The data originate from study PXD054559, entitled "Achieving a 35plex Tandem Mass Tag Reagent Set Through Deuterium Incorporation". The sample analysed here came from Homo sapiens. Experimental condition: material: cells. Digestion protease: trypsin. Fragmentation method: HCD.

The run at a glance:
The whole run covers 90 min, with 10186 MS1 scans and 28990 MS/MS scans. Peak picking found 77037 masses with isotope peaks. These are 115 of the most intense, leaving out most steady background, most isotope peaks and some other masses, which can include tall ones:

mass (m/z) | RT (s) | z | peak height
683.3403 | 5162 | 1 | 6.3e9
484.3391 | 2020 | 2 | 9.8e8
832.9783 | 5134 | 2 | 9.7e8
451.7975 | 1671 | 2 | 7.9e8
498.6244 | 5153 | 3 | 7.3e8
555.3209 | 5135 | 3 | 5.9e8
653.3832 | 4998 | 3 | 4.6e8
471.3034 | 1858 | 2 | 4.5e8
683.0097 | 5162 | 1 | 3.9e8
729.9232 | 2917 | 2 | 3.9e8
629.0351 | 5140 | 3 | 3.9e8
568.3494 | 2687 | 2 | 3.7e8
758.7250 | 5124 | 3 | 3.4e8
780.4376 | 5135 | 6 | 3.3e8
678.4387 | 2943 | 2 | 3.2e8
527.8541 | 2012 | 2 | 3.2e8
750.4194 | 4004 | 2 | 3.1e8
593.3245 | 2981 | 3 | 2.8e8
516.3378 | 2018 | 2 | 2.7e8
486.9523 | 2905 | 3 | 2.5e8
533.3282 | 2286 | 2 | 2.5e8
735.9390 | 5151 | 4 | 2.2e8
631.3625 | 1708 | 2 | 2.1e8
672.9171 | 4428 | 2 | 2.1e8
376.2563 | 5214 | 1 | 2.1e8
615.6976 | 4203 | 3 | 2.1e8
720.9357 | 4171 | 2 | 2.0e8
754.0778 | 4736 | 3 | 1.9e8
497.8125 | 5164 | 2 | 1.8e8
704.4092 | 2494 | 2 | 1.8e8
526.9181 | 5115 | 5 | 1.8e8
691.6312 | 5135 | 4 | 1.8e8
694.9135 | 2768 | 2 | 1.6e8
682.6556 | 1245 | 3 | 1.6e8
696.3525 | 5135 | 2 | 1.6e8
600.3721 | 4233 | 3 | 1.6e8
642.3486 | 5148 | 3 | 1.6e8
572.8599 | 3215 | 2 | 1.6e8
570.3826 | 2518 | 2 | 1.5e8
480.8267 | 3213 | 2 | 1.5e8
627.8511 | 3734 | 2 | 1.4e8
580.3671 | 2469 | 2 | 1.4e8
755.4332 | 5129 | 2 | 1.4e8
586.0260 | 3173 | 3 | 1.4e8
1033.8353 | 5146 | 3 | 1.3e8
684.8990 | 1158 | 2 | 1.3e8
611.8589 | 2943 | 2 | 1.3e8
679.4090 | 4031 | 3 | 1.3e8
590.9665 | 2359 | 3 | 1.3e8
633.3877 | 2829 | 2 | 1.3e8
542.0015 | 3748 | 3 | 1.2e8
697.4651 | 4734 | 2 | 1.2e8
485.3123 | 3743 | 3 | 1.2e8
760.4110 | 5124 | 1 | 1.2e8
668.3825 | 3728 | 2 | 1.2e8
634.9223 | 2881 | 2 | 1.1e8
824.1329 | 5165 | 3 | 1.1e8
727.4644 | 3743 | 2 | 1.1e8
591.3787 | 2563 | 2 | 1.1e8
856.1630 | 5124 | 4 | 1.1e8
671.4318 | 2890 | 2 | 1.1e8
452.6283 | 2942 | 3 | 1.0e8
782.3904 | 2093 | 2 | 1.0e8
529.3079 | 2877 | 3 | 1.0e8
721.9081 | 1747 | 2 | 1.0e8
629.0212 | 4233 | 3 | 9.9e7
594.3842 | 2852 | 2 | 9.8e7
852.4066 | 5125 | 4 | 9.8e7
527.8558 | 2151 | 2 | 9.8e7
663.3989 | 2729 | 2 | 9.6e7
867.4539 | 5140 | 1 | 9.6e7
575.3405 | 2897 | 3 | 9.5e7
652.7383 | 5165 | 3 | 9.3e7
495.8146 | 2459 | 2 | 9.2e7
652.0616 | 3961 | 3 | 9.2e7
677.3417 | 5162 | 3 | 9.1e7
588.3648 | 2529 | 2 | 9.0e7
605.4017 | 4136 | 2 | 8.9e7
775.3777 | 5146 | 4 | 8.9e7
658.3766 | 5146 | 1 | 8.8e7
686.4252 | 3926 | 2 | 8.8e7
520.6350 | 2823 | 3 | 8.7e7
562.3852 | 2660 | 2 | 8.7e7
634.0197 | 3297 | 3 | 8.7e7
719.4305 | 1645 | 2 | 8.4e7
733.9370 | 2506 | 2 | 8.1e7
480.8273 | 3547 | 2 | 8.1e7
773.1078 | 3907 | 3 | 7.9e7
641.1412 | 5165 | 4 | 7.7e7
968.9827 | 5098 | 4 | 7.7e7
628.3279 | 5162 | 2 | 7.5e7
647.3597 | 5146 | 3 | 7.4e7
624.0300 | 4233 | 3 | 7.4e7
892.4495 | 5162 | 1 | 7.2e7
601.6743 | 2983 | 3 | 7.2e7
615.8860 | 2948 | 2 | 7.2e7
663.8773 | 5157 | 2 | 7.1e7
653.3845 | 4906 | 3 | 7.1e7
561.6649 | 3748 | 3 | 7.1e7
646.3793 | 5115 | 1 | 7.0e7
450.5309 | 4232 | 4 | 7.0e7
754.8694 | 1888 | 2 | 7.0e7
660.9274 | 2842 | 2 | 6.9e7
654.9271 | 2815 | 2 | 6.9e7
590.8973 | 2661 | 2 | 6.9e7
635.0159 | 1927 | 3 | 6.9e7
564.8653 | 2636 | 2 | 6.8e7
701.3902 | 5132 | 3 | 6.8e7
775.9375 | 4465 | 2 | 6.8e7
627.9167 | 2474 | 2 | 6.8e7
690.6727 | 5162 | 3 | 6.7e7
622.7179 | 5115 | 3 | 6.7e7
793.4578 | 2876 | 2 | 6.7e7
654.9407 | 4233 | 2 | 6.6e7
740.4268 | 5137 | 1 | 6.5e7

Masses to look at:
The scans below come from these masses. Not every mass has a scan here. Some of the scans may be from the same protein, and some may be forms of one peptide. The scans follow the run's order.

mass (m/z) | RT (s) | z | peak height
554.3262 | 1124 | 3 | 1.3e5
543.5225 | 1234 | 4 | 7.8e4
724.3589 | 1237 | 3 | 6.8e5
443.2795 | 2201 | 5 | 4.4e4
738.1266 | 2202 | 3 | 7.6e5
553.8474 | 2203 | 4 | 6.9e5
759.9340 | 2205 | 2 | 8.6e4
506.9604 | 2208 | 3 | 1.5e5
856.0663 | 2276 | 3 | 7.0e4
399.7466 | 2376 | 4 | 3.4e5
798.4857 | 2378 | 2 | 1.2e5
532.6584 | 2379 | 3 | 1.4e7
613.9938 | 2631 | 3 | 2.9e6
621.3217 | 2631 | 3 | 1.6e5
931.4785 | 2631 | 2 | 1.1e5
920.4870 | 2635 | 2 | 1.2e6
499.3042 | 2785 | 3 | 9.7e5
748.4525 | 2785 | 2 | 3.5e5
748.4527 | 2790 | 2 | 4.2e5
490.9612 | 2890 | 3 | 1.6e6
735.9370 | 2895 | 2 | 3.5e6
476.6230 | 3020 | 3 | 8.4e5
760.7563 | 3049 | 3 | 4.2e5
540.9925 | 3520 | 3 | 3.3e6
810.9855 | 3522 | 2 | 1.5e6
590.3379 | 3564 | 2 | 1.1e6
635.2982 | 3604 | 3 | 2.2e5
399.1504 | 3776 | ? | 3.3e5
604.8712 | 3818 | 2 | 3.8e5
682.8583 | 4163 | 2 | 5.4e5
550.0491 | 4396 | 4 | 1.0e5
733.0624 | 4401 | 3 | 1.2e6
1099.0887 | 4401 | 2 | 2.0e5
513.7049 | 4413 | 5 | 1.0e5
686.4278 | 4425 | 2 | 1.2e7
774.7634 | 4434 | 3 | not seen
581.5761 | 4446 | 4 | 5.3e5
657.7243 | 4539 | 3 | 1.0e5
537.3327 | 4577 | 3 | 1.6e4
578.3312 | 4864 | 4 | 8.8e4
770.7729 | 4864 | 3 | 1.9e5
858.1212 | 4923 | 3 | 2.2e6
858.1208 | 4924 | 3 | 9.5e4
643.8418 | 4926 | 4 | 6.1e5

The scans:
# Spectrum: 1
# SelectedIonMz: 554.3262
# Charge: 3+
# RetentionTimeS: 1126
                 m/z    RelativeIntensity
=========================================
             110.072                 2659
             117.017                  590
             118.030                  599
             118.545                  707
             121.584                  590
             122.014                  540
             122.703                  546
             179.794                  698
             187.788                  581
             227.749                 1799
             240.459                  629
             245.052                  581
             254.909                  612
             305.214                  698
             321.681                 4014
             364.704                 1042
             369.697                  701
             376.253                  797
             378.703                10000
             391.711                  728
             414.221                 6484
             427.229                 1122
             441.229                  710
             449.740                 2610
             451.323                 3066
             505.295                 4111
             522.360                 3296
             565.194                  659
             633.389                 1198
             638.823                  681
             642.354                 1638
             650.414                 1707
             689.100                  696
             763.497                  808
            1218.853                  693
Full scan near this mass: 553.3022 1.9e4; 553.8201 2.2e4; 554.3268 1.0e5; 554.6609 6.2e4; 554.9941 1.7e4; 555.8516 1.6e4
Peaks accounted for:
y1 451.323
y2 522.360
y3 650.414
y4 763.497
b1 376.253
b2 505.295
b3 642.354
b3++ 321.681
b4++ 378.703
b5++ 414.221
b6++ 449.740
y3-NH3 633.389
b4-H2O++ 369.697
b6-NH3++ 441.229
H immonium 110.072
intact tag 305.214
Proposed peptide: [TMTpro]-AEHNAALQAK[TMTpro]
Confidence in the match: 99%

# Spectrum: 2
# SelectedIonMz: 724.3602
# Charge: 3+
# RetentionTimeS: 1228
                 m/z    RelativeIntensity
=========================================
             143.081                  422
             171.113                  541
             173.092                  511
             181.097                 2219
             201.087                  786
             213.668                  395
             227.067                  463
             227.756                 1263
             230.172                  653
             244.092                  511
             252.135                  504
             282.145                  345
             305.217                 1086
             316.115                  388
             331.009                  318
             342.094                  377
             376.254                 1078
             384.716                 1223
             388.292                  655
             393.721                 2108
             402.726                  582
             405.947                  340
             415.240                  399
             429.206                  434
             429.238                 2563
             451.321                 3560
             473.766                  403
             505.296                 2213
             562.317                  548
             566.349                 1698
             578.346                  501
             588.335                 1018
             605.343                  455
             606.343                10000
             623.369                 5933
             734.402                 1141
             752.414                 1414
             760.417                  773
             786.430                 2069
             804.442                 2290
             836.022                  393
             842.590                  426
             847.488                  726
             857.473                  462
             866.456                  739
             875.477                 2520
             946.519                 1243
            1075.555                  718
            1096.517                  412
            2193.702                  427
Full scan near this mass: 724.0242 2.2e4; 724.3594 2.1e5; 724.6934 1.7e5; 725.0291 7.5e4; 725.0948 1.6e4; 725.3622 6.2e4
Peaks accounted for:
y1 451.321
y2 566.349
y3 623.369
y4 752.414
y5 866.456
y7 1096.517
b1 376.254
b2 505.296
b3 606.343
b5 804.442
b6 875.477
b7 946.519
b8 1075.555
y4-H2O 734.402
b3-H2O 588.335
b5-H2O 786.430
b6-H2O 857.473
a3 578.346
a6 847.488
int. AA 143.081
int. TA 173.092
int. AE 201.087
int. NE 244.092
int. AED 316.115
intact tag 305.217
Proposed peptide: [TMTpro]-AETPTAAEDDNEGDK[TMTpro]
Confidence in the match: 99%

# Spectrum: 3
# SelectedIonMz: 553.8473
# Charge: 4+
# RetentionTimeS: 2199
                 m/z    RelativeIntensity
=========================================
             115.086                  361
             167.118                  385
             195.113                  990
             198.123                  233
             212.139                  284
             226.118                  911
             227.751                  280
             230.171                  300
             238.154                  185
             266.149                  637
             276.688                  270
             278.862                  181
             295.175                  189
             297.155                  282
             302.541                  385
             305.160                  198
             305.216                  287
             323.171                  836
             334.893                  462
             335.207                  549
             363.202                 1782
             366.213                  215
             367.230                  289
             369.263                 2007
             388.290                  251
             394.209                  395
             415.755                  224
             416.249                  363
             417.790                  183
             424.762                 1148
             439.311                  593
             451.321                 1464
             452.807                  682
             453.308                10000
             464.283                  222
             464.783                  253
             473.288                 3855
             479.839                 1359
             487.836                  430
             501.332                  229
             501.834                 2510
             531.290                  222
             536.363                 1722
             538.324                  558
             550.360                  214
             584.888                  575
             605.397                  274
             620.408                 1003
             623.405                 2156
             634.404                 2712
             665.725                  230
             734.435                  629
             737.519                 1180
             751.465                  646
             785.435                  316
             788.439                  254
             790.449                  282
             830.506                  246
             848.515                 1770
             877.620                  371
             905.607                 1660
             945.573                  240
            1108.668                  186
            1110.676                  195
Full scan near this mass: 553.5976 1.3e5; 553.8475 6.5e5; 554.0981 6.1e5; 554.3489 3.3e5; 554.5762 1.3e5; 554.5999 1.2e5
Peaks accounted for:
y1 451.321
y2++ 276.688
y3 623.405
y4 751.465
y5 848.515
y5++ 424.762
y6 945.573
y6++ 473.288
b1 737.519
b1++ 369.263
b2++ 417.790
b3 905.607
b3++ 453.308
b4++ 501.834
b5++ 550.360
b7++ 634.404
y3-H2O 605.397
y4-NH3 734.435
y4-H2O++ 367.230
y5-H2O 830.506
y5-H2O++ 415.755
y5-NH3++ 416.249
y6-H2O++ 464.283
a3 877.620
int. PP-CO 167.118
int. PP 195.113
int. PQ-CO 198.123
int. PQ 226.118
int. PAP 266.149
int. PQA 297.155
int. PPQ 323.171
int. PAPP 363.202
int. APPQ 394.209
int. PAPPPA 531.290
intact tag 305.216
y6-H2O++ isotope 464.783
Proposed peptide: [TMTpro]-K[TMTpro]PAPPPAPPQATK[TMTpro]
Confidence in the match: 99%

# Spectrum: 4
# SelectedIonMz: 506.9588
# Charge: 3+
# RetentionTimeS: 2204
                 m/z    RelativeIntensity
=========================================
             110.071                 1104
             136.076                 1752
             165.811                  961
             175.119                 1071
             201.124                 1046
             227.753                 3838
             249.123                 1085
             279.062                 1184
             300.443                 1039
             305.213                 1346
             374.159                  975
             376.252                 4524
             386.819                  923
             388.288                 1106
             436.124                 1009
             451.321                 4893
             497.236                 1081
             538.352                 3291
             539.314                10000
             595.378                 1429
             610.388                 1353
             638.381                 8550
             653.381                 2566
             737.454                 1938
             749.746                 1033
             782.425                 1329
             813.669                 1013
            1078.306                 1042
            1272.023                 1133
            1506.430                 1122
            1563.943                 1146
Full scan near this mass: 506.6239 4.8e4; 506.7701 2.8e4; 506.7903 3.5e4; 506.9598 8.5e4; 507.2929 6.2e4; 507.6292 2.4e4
Peaks accounted for:
y1 451.321
y2 538.352
y3 653.381
y4 782.425
b1 376.252
b2 539.314
b3 638.381
b4 737.454
a3 610.388
Y immonium 136.076
intact tag 305.213
Proposed peptide: [TMTpro]-AYVVEDSK[TMTpro]
Confidence in the match: 99%

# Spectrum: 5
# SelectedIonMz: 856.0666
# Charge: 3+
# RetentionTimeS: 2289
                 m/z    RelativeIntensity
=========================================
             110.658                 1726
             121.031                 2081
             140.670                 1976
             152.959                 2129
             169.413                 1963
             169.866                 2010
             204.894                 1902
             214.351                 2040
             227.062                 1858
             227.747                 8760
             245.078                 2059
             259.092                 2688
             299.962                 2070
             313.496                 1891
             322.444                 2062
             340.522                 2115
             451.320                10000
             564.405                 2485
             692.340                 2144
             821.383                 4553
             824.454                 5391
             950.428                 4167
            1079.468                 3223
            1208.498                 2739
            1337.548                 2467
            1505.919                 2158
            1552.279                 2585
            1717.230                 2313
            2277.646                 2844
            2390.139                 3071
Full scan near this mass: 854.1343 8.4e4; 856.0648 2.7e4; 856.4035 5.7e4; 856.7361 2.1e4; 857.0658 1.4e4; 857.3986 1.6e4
Peaks accounted for:
y1 451.320
y2 564.405
b3 692.340
b4 821.383
b5 950.428
b6 1079.468
b7 1208.498
b8 1337.548
Proposed peptide: [TMTpro]-EEEEEEEEYDEGSNLK[TMTpro]
Confidence in the match: 99%

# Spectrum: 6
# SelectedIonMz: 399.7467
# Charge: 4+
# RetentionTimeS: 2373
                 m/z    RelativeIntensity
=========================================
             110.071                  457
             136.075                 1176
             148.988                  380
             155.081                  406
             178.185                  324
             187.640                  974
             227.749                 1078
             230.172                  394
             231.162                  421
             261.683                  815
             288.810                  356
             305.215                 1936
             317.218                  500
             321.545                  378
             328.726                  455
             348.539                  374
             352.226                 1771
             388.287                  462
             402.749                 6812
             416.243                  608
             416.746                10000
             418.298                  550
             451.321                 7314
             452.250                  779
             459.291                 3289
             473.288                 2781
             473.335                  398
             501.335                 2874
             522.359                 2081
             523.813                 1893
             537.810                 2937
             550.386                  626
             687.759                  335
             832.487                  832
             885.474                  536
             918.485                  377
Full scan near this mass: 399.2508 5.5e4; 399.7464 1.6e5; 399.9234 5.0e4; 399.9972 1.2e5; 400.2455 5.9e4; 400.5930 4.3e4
Peaks accounted for:
y1 451.321
y2 522.359
y2++ 261.683
b1++ 231.162
b3++ 352.226
b4 832.487
b4++ 416.746
b5++ 473.288
b6++ 537.810
intact tag 305.215
Proposed peptide: [TMTpro]-RLEELEAK[TMTpro]
Confidence in the match: 99%

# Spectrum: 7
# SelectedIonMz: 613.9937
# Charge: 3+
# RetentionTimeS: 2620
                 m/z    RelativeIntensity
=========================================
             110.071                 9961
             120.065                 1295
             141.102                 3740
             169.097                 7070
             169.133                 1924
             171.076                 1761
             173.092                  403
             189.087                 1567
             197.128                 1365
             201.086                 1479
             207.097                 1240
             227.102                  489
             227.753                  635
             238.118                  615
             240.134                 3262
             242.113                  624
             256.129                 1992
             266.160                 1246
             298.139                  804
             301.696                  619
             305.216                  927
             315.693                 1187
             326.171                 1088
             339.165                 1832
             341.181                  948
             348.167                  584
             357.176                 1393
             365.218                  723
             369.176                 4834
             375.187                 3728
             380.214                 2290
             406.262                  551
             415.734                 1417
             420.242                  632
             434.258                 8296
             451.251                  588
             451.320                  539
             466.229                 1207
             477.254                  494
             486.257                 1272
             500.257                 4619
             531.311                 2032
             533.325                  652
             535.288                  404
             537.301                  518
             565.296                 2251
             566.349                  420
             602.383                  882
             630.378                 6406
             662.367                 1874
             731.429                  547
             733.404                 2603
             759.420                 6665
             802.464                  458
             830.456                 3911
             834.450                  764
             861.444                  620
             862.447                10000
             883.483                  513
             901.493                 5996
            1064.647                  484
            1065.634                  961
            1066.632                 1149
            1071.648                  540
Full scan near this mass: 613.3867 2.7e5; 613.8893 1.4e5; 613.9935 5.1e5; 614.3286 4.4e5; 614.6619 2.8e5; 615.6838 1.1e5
Peaks accounted for:
y1 120.065
y2 207.097
y4 375.187
b1 434.258
b2 531.311
b3 630.378
b4 759.420
b5 830.456
b6 901.493
y2-H2O 189.087
y4-H2O 357.176
b6-H2O 883.483
a1 406.262
a3 602.383
a4 731.429
a5 802.464
int. PAS-H2O 238.118
int. AAP 240.134
int. PAS 256.129
int. AEP 298.139
int. PVE 326.171
int. PVPA 365.218
int. EAAP 369.176
int. PAAEP 466.229
int. PVEAAP 565.296
intact tag 305.216
Proposed peptide: [TMTpro]-EPVEAAPAAEPVPAST
Confidence in the match: 99%

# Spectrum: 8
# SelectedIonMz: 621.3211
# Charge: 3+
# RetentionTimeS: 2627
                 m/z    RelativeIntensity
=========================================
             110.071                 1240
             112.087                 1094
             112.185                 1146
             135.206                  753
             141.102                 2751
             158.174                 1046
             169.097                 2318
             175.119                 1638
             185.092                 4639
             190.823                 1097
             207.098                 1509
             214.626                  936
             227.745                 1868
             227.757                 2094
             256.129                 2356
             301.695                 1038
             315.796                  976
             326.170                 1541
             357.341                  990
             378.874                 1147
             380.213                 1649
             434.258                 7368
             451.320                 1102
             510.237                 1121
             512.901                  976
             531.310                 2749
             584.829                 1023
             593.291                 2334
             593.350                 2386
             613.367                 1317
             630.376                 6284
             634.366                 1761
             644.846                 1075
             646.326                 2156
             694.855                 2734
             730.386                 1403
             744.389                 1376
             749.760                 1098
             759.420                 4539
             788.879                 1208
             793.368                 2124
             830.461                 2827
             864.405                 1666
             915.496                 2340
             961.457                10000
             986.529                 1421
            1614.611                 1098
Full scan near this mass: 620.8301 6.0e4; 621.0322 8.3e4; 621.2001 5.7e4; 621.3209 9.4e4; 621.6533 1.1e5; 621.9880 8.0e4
Against scan 7, the neutral mass is about 21.98 Da heavier. The peaks in common include scan 7's b1, b2, b3, b4, b5 and y2.
Peaks accounted for:
y2 207.098
y8 793.368
y9 864.405
y10 961.457
b1 434.258
b2 531.310
b3 630.376
b4 759.420
b5 830.461
int. PAS 256.129
int. PVE 326.170
Proposed peptide: [TMTpro]-EPVEAAPAAEPVPAST and a sodium ion in place of a proton (+21.982 Da), position not fixed by the fragments
Confidence in the match: 90%

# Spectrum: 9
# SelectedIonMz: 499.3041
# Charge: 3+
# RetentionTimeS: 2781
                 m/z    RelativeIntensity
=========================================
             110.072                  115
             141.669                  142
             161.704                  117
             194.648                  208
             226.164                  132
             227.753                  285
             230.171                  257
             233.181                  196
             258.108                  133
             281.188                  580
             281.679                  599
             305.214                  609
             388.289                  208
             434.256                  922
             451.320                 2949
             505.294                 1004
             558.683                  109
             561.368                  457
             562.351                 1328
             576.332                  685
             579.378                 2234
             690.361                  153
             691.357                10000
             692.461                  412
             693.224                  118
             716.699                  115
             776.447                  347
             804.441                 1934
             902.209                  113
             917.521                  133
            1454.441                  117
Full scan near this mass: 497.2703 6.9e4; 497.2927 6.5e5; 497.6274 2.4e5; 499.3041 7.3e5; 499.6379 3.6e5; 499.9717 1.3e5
Peaks accounted for:
y1 451.320
y1++ 226.164
y2 579.378
y3 692.461
b1 434.256
b2 505.294
b3 576.332
b4 691.357
b5 804.441
b6 917.521
y2-H2O 561.368
y2-NH3 562.351
y2-NH3++ 281.679
a5 776.447
int. AAD 258.108
intact tag 305.214
Proposed peptide: [TMTpro]-EAADIIQK[TMTpro]
Confidence in the match: 99%

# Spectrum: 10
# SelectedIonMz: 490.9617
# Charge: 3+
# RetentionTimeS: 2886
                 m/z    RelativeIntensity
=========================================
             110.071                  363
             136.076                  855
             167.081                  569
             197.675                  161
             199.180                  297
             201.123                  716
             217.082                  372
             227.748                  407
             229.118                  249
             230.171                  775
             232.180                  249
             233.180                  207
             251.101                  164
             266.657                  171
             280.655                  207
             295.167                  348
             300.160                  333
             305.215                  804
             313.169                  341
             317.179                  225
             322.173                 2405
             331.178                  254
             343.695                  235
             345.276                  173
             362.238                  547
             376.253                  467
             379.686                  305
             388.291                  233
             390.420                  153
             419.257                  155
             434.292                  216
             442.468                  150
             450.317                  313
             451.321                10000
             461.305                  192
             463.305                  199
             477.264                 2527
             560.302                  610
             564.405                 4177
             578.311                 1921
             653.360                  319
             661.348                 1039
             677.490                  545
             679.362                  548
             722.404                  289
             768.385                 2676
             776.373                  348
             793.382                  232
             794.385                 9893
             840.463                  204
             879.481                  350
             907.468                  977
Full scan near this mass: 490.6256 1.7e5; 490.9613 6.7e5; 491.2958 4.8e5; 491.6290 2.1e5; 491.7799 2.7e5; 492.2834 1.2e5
Peaks accounted for:
y1 451.321
y2 564.405
y3 677.490
b1 362.238
b2 477.264
b3 578.311
b4 679.362
b5 794.385
b6 907.468
y1-NH3 434.292
b3-H2O 560.302
b4-H2O 661.348
b5-H2O 776.373
a6 879.481
int. DL-CO 201.123
int. DT 217.082
int. DL 229.118
intact tag 305.215
Proposed peptide: [TMTpro]-GDTTDLLK[TMTpro]
Confidence in the match: 99%

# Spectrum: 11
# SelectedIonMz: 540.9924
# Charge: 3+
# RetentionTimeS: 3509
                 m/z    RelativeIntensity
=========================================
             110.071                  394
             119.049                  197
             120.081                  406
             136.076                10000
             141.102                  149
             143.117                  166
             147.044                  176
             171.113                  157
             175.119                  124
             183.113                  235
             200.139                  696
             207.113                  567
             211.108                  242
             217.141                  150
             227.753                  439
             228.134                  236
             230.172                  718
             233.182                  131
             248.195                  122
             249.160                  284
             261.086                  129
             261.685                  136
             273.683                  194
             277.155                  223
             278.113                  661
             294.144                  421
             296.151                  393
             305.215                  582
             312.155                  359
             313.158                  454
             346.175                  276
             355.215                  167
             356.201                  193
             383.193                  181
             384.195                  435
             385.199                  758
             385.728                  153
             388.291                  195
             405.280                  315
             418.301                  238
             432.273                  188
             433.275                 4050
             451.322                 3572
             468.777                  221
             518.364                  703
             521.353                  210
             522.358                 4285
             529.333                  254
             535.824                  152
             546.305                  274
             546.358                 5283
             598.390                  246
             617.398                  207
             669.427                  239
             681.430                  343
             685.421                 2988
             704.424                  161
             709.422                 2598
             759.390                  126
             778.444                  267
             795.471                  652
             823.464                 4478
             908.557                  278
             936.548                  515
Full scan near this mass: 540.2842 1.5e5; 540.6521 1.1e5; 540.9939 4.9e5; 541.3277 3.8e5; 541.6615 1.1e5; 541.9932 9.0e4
Peaks accounted for:
y1 451.322
y2 522.358
y2++ 261.685
y3 685.421
b1 433.275
b2 546.358
b3 709.422
b4 823.464
b5 936.548
b2-NH3 529.333
a1 405.280
a2 518.364
a3 681.430
a4 795.471
a5 908.557
int. NI-CO 200.139
int. NI 228.134
int. LY-CO 249.160
int. LY 277.155
int. YN 278.113
Y immonium 136.076
intact tag 305.215
Proposed peptide: [TMTpro]-QLYNIYAK[TMTpro]
Confidence in the match: 99%

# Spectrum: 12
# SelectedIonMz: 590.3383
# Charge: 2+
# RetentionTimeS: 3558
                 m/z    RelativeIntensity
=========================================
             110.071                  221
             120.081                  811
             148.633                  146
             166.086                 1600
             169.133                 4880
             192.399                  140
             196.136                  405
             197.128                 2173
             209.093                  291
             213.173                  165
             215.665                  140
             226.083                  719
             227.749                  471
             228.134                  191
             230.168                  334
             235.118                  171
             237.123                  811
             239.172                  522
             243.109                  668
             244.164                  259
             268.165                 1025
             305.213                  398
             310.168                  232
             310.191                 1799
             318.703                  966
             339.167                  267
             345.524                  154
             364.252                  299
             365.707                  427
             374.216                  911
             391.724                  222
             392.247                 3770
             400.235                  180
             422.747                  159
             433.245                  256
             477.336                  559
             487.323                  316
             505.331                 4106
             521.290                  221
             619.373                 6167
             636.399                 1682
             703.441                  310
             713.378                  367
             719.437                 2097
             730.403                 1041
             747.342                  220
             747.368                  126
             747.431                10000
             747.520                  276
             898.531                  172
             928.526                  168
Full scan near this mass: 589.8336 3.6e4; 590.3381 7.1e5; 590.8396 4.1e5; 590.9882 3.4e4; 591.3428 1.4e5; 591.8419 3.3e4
Peaks accounted for:
y1 166.086
y2 237.123
y4 433.245
b1 392.247
b2 505.331
b3 619.373
b4 747.431
b2-H2O 487.323
b4-NH3 730.403
a1 364.252
a2 477.336
a4 719.437
int. PV-CO 169.133
int. PV 197.128
int. IN 228.134
int. NQ 243.109
int. PVA 268.165
F immonium 120.081
intact tag 305.213
Proposed peptide: [TMTpro]-SINQPVAF
Confidence in the match: 99%

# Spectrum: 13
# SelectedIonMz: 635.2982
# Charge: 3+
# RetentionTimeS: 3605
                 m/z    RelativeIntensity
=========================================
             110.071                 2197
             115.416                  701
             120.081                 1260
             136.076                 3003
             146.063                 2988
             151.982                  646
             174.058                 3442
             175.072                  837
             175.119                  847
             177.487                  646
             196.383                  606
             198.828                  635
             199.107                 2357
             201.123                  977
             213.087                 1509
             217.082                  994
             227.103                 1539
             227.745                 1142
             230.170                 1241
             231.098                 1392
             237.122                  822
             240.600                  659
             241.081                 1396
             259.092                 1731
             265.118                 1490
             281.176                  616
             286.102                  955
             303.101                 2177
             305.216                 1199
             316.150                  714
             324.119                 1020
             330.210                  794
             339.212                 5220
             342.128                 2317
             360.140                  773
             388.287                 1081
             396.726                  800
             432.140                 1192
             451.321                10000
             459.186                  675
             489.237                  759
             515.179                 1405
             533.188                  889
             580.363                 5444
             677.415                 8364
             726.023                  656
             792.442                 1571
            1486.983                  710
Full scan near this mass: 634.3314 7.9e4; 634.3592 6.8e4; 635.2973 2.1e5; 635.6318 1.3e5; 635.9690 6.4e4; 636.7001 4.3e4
Peaks accounted for:
y1 451.321
y2 580.363
y3 677.415
y3++ 339.212
y4 792.442
y4++ 396.726
b1 174.058
b2 303.101
b3 432.140
b4 533.188
b4-H2O 515.179
a1 146.063
int. PE-CO 199.107
int. SL 201.123
int. DP 213.087
int. TD 217.082
int. PE 227.103
int. ET 231.098
int. TY-CO 237.122
int. EE-H2O 241.081
int. EE 259.092
int. TY 265.118
int. DSL 316.150
int. DPE-H2O 324.119
int. DPE 342.128
int. EET 360.140
Y immonium 136.076
intact tag 305.216
Proposed peptide: [Acetyl]-MEETYTDSLDPEK[TMTpro]
Confidence in the match: 99%

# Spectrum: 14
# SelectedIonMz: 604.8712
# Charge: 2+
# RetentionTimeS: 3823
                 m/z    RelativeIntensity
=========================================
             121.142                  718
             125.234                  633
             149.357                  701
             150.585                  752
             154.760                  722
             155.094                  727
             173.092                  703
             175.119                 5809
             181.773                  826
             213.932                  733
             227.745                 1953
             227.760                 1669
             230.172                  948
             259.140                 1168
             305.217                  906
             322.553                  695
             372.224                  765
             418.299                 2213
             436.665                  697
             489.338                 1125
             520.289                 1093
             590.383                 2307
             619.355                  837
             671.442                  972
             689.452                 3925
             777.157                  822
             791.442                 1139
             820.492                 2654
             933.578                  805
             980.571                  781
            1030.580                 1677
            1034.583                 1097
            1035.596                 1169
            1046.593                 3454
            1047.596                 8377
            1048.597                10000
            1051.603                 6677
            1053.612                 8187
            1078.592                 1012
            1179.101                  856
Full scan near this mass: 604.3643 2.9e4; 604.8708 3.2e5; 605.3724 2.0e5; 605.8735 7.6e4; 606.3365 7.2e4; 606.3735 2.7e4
Peaks accounted for:
y1 175.119
y4 520.289
y5 619.355
y7 791.442
b1 418.299
b2 489.338
b3 590.383
b4 689.452
b5 820.492
b6 933.578
y2-NH3 259.140
y3-NH3 372.224
b4-H2O 671.442
intact tag 305.217
Proposed peptide: [TMTpro]-LATVMLTR
Confidence in the match: 99%

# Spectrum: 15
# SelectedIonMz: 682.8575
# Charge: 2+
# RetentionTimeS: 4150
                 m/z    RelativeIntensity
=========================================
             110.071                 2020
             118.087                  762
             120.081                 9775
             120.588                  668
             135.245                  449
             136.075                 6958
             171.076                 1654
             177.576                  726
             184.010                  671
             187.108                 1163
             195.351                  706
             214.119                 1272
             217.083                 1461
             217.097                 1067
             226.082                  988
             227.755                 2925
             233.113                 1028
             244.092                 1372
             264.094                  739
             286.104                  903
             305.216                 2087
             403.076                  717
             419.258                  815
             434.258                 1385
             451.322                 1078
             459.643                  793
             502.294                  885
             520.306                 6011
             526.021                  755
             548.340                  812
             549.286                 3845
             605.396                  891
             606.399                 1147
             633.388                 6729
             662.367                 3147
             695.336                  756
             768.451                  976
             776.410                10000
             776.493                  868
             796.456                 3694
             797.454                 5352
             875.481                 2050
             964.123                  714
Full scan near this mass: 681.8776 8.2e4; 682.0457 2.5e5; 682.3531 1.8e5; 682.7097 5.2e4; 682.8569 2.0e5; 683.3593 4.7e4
Peaks accounted for: nothing assigned
Proposed peptide: no peptide assigned

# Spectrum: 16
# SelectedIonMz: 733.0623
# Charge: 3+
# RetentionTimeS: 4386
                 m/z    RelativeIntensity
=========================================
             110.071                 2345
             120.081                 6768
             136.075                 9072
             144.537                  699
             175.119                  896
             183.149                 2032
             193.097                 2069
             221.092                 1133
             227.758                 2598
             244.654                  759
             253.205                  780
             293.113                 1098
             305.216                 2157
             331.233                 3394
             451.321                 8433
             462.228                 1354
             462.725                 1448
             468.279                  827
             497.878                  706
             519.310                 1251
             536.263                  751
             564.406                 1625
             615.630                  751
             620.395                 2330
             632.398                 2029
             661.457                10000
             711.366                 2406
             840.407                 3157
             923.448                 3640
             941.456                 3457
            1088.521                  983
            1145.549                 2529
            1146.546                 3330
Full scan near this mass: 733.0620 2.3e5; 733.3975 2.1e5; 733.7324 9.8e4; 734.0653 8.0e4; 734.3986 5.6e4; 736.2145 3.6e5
Peaks accounted for:
y1 451.321
y2 564.406
y3 661.457
y3++ 331.233
b1 468.279
b3 711.366
b4 840.407
b5 941.456
b6 1088.521
b7 1145.549
b5-H2O 923.448
int. GY-CO 193.097
int. GY 221.092
int. YE 293.113
F immonium 120.081
Y immonium 136.075
intact tag 305.216
b7 isotope 1146.546
Proposed peptide: [TMTpro]-YNEETFGYEVPIK[TMTpro]
Confidence in the match: 99%

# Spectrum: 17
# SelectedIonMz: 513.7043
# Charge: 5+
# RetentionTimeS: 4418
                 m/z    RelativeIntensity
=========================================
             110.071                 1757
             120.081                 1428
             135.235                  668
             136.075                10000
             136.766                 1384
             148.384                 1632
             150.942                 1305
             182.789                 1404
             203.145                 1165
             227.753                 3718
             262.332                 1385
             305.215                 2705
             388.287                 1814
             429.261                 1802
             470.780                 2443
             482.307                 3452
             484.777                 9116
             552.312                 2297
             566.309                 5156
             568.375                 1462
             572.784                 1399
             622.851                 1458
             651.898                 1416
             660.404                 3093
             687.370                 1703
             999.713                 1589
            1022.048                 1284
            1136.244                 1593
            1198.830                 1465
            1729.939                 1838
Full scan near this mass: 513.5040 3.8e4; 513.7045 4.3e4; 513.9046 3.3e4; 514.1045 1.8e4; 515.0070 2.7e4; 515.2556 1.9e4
Peaks accounted for:
y4 482.307
y8++ 660.404
b6++ 484.777
b7++ 566.309
b8++ 622.851
b9++ 687.370
H immonium 110.071
Y immonium 136.075
intact tag 305.215
Proposed peptide: [TMTpro]-VLHGEQYLELYK[TMTpro]PLPR via the M+1 peak
Confidence in the match: 85%

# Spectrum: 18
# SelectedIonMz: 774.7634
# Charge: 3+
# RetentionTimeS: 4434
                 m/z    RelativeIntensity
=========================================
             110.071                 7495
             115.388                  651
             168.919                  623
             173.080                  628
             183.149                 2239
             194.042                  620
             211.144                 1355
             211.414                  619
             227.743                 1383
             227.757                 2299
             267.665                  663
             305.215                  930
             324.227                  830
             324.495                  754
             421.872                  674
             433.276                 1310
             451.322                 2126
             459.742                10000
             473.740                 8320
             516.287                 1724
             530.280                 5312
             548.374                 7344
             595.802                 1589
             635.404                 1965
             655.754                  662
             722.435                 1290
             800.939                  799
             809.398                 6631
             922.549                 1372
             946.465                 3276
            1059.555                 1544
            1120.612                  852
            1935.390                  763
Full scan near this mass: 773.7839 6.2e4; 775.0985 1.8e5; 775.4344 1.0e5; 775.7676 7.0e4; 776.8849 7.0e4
Peaks accounted for:
y1 451.322
y2 548.374
y3 635.404
y4 722.435
y6 922.549
b1 433.276
b4 809.398
b5 946.465
b5++ 473.740
b6 1059.555
b6++ 530.280
b7++ 595.802
b11++ 800.939
int. PL-CO 183.149
int. PL 211.144
int. PLI 324.227
H immonium 110.071
intact tag 305.215
Proposed peptide: [TMTpro]-QFNDHLMPLISSSPK[TMTpro]
Confidence in the match: 99%

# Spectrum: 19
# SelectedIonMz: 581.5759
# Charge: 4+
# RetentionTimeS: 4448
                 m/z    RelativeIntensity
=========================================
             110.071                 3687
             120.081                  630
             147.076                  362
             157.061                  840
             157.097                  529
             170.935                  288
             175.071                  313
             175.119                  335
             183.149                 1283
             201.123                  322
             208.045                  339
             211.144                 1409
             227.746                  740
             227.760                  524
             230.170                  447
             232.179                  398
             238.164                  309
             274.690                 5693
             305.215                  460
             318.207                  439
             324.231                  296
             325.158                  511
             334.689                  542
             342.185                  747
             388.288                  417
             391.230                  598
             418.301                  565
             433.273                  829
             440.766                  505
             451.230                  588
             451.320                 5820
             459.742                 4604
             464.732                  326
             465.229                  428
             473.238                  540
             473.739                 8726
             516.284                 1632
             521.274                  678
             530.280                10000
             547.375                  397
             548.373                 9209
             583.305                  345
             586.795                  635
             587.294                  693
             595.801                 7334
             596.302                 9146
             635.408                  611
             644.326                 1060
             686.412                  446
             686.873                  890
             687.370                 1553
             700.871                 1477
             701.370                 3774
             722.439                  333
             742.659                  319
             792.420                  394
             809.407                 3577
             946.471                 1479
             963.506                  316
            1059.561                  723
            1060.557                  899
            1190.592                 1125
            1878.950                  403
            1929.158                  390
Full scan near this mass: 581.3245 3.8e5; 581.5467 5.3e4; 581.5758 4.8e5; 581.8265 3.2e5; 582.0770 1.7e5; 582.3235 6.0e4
Peaks accounted for:
y1 451.320
y2 548.373
y2++ 274.690
y3 635.408
y3++ 318.207
y4 722.439
b1 433.273
b4 809.407
b5 946.471
b5++ 473.739
b6 1059.561
b6++ 530.280
b7 1190.592
b7++ 595.801
b8++ 644.326
b9++ 700.871
b5-H2O++ 464.732
b5-NH3++ 465.229
b6-H2O++ 521.274
b7-H2O++ 586.795
b7-NH3++ 587.294
b11-NH3++ 792.420
int. SS-CO 147.076
int. SS-H2O 157.061
int. SS 175.071
int. PL-CO 183.149
int. IS 201.123
int. PL 211.144
int. PLI 324.231
int. LMP 342.185
H immonium 110.071
F immonium 120.081
intact tag 305.215
b7++ isotope 596.302
b9++ isotope 701.370
b6 isotope 1060.557
Proposed peptide: [TMTpro]-QFNDHLMPLISSSPK[TMTpro] via the M+1 peak
Confidence in the match: 99%

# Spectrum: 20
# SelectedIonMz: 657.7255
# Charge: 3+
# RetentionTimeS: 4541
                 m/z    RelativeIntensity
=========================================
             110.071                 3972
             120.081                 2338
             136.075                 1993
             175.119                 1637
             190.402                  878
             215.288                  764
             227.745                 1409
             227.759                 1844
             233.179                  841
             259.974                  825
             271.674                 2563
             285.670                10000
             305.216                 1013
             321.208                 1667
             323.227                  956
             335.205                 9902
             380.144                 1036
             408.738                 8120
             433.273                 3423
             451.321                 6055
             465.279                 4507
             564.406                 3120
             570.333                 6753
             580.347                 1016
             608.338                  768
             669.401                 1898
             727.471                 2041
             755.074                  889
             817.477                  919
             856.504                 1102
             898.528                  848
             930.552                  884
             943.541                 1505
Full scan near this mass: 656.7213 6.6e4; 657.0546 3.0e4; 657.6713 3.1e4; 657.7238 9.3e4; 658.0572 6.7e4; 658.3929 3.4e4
Peaks accounted for:
y1 451.321
y2 564.406
y3 727.471
y4 856.504
y5 943.541
b1 433.273
b2 570.333
b2++ 285.670
b3 669.401
b3++ 335.205
b4++ 408.738
b5++ 465.279
int. SEY 380.144
H immonium 110.071
F immonium 120.081
Y immonium 136.075
intact tag 305.216
Proposed peptide: [TMTpro]-QHVFLVSEYLK[TMTpro]
Confidence in the match: 99%

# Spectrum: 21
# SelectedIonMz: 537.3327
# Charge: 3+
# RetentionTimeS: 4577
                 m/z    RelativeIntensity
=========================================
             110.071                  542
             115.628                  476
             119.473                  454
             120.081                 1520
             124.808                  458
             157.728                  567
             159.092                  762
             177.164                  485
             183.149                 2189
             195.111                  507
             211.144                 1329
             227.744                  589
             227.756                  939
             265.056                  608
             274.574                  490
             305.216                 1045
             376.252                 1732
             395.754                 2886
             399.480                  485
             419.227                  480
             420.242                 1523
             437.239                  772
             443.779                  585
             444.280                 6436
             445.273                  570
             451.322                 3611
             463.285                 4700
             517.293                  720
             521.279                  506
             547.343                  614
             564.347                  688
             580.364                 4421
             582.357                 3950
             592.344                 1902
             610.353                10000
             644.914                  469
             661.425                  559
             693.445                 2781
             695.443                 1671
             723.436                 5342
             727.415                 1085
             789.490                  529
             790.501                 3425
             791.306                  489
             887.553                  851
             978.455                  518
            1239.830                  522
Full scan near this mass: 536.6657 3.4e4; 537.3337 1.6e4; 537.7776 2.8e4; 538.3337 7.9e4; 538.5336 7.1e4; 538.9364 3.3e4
Peaks accounted for:
y1 451.322
y2 580.364
y3 693.445
y4 790.501
y4++ 395.754
y5 887.553
y5++ 444.280
b1 376.252
b2 463.285
b3 610.353
b4 723.436
b2-H2O 445.273
b3-H2O 592.344
a3 582.357
a4 695.443
int. IP-CO 183.149
int. PP 195.111
int. IP 211.144
int. PPLE 437.239
F immonium 120.081
intact tag 305.216
Proposed peptide: [TMTpro]-ASFIPPLEK[TMTpro]
Confidence in the match: 99%

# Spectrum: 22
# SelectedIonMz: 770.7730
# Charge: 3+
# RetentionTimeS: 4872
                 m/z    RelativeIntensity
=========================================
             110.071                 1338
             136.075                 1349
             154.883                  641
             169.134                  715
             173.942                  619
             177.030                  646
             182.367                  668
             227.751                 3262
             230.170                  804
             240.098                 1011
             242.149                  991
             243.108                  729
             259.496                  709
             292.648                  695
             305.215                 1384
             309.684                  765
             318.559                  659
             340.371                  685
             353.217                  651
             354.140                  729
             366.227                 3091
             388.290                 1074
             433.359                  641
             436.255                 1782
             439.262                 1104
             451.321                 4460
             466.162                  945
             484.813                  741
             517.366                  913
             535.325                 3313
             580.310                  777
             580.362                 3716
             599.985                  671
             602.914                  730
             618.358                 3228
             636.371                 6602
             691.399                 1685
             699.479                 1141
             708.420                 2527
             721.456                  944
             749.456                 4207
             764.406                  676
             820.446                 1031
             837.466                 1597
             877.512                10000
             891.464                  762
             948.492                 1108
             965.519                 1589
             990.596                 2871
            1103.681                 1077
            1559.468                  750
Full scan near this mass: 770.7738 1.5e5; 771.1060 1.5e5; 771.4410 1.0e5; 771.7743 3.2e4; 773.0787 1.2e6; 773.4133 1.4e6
Peaks accounted for:
y1 451.321
y2 580.362
y3 708.420
y4 837.466
y5 965.519
b1 436.255
b2 535.325
b3 636.371
b4 749.456
b5 877.512
b6 990.596
b7 1103.681
y3-NH3 691.399
y5-NH3 948.492
b3-H2O 618.358
a4 721.456
int. LQ 242.149
int. NQ 243.108
intact tag 305.215
Proposed peptide: [TMTpro]-MVTLQLLNQQEQEK[TMTpro]
Confidence in the match: 99%

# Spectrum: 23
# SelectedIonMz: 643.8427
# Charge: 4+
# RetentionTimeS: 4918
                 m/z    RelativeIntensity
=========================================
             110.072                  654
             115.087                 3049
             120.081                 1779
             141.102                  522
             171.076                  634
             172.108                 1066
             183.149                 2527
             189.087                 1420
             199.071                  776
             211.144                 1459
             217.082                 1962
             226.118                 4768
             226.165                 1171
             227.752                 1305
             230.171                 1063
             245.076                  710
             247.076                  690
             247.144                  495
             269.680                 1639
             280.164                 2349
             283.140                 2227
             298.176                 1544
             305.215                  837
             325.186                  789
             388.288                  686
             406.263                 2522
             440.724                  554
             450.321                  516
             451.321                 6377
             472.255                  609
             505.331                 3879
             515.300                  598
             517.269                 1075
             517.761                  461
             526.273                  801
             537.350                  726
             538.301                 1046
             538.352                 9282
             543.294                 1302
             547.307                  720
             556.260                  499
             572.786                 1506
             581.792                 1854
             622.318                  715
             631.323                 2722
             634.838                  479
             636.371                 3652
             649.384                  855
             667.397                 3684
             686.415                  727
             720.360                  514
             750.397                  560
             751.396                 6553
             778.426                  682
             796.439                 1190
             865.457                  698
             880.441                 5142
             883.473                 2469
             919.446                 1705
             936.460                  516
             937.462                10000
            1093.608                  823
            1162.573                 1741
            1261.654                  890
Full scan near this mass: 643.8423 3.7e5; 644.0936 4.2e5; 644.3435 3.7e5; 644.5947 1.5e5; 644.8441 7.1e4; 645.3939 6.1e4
Peaks accounted for:
y1 451.321
y1++ 226.165
y2 538.352
y2++ 269.680
y3 667.397
y4 796.439
y5 883.473
y7 1093.608
y7++ 547.307
y16++++ 517.761
b1 406.263
b2 505.331
b3 636.371
b4 751.396
b5 880.441
b6 937.462
b8 1162.573
b9 1261.654
y3-H2O 649.384
y4-H2O 778.426
y5-H2O 865.457
y7-H2O++ 538.301
b6-H2O 919.446
int. PL-CO 183.149
int. SE-CO 189.087
int. SE-H2O 199.071
int. PL 211.144
int. SE 217.082
int. PQ 226.118
int. DE 245.076
int. MD 247.076
int. VF 247.144
int. PLS-H2O 280.164
int. GPQ 283.140
int. PLS 298.176
int. PQV 325.186
int. PQVF 472.255
int. PQVFA 543.294
int. PLSEE 556.260
F immonium 120.081
intact tag 305.215
Proposed peptide: [TMTpro]-TVMDEGPQVFAPLSEESK[TMTpro]
Confidence in the match: 99%

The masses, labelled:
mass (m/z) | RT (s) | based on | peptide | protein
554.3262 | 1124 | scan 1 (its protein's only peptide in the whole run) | [TMTpro]-AEHNAALQAK[TMTpro] | XXYLT1 (rests on one peptide)
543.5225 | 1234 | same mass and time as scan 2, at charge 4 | [TMTpro]-AETPTAAEDDNEGDK[TMTpro] | EIF5B
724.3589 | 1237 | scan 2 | [TMTpro]-AETPTAAEDDNEGDK[TMTpro] | EIF5B
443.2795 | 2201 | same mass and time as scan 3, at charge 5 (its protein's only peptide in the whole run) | [TMTpro]-K[TMTpro]PAPPPAPPQATK[TMTpro] | ZC3H18 (rests on one peptide)
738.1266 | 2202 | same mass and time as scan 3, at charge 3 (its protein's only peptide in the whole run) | [TMTpro]-K[TMTpro]PAPPPAPPQATK[TMTpro] | ZC3H18 (rests on one peptide)
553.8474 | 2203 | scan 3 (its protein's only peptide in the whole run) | [TMTpro]-K[TMTpro]PAPPPAPPQATK[TMTpro] | ZC3H18 (rests on one peptide)
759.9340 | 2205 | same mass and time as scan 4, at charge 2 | [TMTpro]-AYVVEDSK[TMTpro] | TRAPPC8
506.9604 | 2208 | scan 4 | [TMTpro]-AYVVEDSK[TMTpro] | TRAPPC8
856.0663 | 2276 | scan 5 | [TMTpro]-EEEEEEEEYDEGSNLK[TMTpro] | MLEC
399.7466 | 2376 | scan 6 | [TMTpro]-RLEELEAK[TMTpro] | EIF5B
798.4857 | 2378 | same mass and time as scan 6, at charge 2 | [TMTpro]-RLEELEAK[TMTpro] | EIF5B
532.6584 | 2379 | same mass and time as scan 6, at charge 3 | [TMTpro]-RLEELEAK[TMTpro] | EIF5B
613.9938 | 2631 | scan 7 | [TMTpro]-EPVEAAPAAEPVPAST | CLPP
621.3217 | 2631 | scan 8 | [TMTpro]-EPVEAAPAAEPVPAST plus a sodium ion in place of a proton (+21.982 Da), site not determined | CLPP
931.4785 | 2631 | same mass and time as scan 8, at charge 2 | [TMTpro]-EPVEAAPAAEPVPAST and a sodium ion in place of a proton (+21.982 Da), position not fixed by the fragments | CLPP
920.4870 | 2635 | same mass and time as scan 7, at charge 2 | [TMTpro]-EPVEAAPAAEPVPAST | CLPP
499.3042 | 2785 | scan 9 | [TMTpro]-EAADIIQK[TMTpro] | EXOC5
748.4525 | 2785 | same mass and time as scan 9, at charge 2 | [TMTpro]-EAADIIQK[TMTpro] | EXOC5
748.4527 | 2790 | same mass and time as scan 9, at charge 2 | [TMTpro]-EAADIIQK[TMTpro] | EXOC5
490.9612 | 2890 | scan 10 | [TMTpro]-GDTTDLLK[TMTpro] | ZW10
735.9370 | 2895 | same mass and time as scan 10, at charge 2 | [TMTpro]-GDTTDLLK[TMTpro] | ZW10
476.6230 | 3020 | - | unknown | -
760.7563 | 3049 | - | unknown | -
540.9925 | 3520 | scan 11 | [TMTpro]-QLYNIYAK[TMTpro] | CLPP
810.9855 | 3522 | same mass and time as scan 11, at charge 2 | [TMTpro]-QLYNIYAK[TMTpro] | CLPP
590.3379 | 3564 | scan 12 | [TMTpro]-SINQPVAF | SLIRP
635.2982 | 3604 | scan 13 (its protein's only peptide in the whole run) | [Acetyl]-MEETYTDSLDPEK[TMTpro] | GTSF1 (rests on one peptide)
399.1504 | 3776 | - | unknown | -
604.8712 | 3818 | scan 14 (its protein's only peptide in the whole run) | [TMTpro]-LATVMLTR | NBAS (rests on one peptide)
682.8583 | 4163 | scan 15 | unknown | -
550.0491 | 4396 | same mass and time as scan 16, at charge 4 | [TMTpro]-YNEETFGYEVPIK[TMTpro] | MLEC
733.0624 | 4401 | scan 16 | [TMTpro]-YNEETFGYEVPIK[TMTpro] | MLEC
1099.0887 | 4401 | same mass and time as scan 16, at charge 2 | [TMTpro]-YNEETFGYEVPIK[TMTpro] | MLEC
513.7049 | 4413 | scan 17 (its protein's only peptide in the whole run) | [TMTpro]-VLHGEQYLELYK[TMTpro]PLPR via the M+1 peak | HSD17B4 (rests on one peptide)
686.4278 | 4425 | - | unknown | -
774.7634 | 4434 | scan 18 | [TMTpro]-QFNDHLMPLISSSPK[TMTpro] | EXOC5
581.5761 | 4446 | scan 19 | [TMTpro]-QFNDHLMPLISSSPK[TMTpro] via the M+1 peak | EXOC5
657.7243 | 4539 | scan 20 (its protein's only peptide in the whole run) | [TMTpro]-QHVFLVSEYLK[TMTpro] | RNASEH2B (rests on one peptide)
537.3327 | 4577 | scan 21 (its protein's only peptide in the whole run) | [TMTpro]-ASFIPPLEK[TMTpro] | SERPINF1 of Bos taurus, a contaminant (rests on one peptide)
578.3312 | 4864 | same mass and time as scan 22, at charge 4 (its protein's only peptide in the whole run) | [TMTpro]-MVTLQLLNQQEQEK[TMTpro] | FKBP15 (rests on one peptide)
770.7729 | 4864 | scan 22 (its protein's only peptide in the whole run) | [TMTpro]-MVTLQLLNQQEQEK[TMTpro] | FKBP15 (rests on one peptide)
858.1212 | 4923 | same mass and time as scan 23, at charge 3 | [TMTpro]-TVMDEGPQVFAPLSEESK[TMTpro] | ZW10
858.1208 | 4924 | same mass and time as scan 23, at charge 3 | [TMTpro]-TVMDEGPQVFAPLSEESK[TMTpro] | ZW10
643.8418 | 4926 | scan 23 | [TMTpro]-TVMDEGPQVFAPLSEESK[TMTpro] | ZW10

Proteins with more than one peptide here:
- Scans 2 and 6: 2 peptides of Eukaryotic translation initiation factor 5B (EIF5B, O60841). These scans cover residues 299-313 and 368-375 of its 1220 residues.
- Scans 5 and 16: 2 peptides of Malectin (MLEC, Q14165). These scans cover residues 104-116 and 231-246 of its 292 residues.
- Scans 7, 8 and 11: 2 peptides of ATP-dependent Clp protease proteolytic subunit, mitochondrial (CLPP, Q16740). These scans cover residues 204-211 and 262-277 of its 277 residues.
- Scans 9, 18 and 19: 2 peptides of Exocyst complex component 5 (EXOC5, O00471). These scans cover residues 158-165 and 499-513 of its 708 residues.
- Scans 10 and 23: 2 peptides of Centromere/kinetochore protein zw10 homolog (ZW10, O43264). These scans cover residues 383-390 and 688-705 of its 779 residues.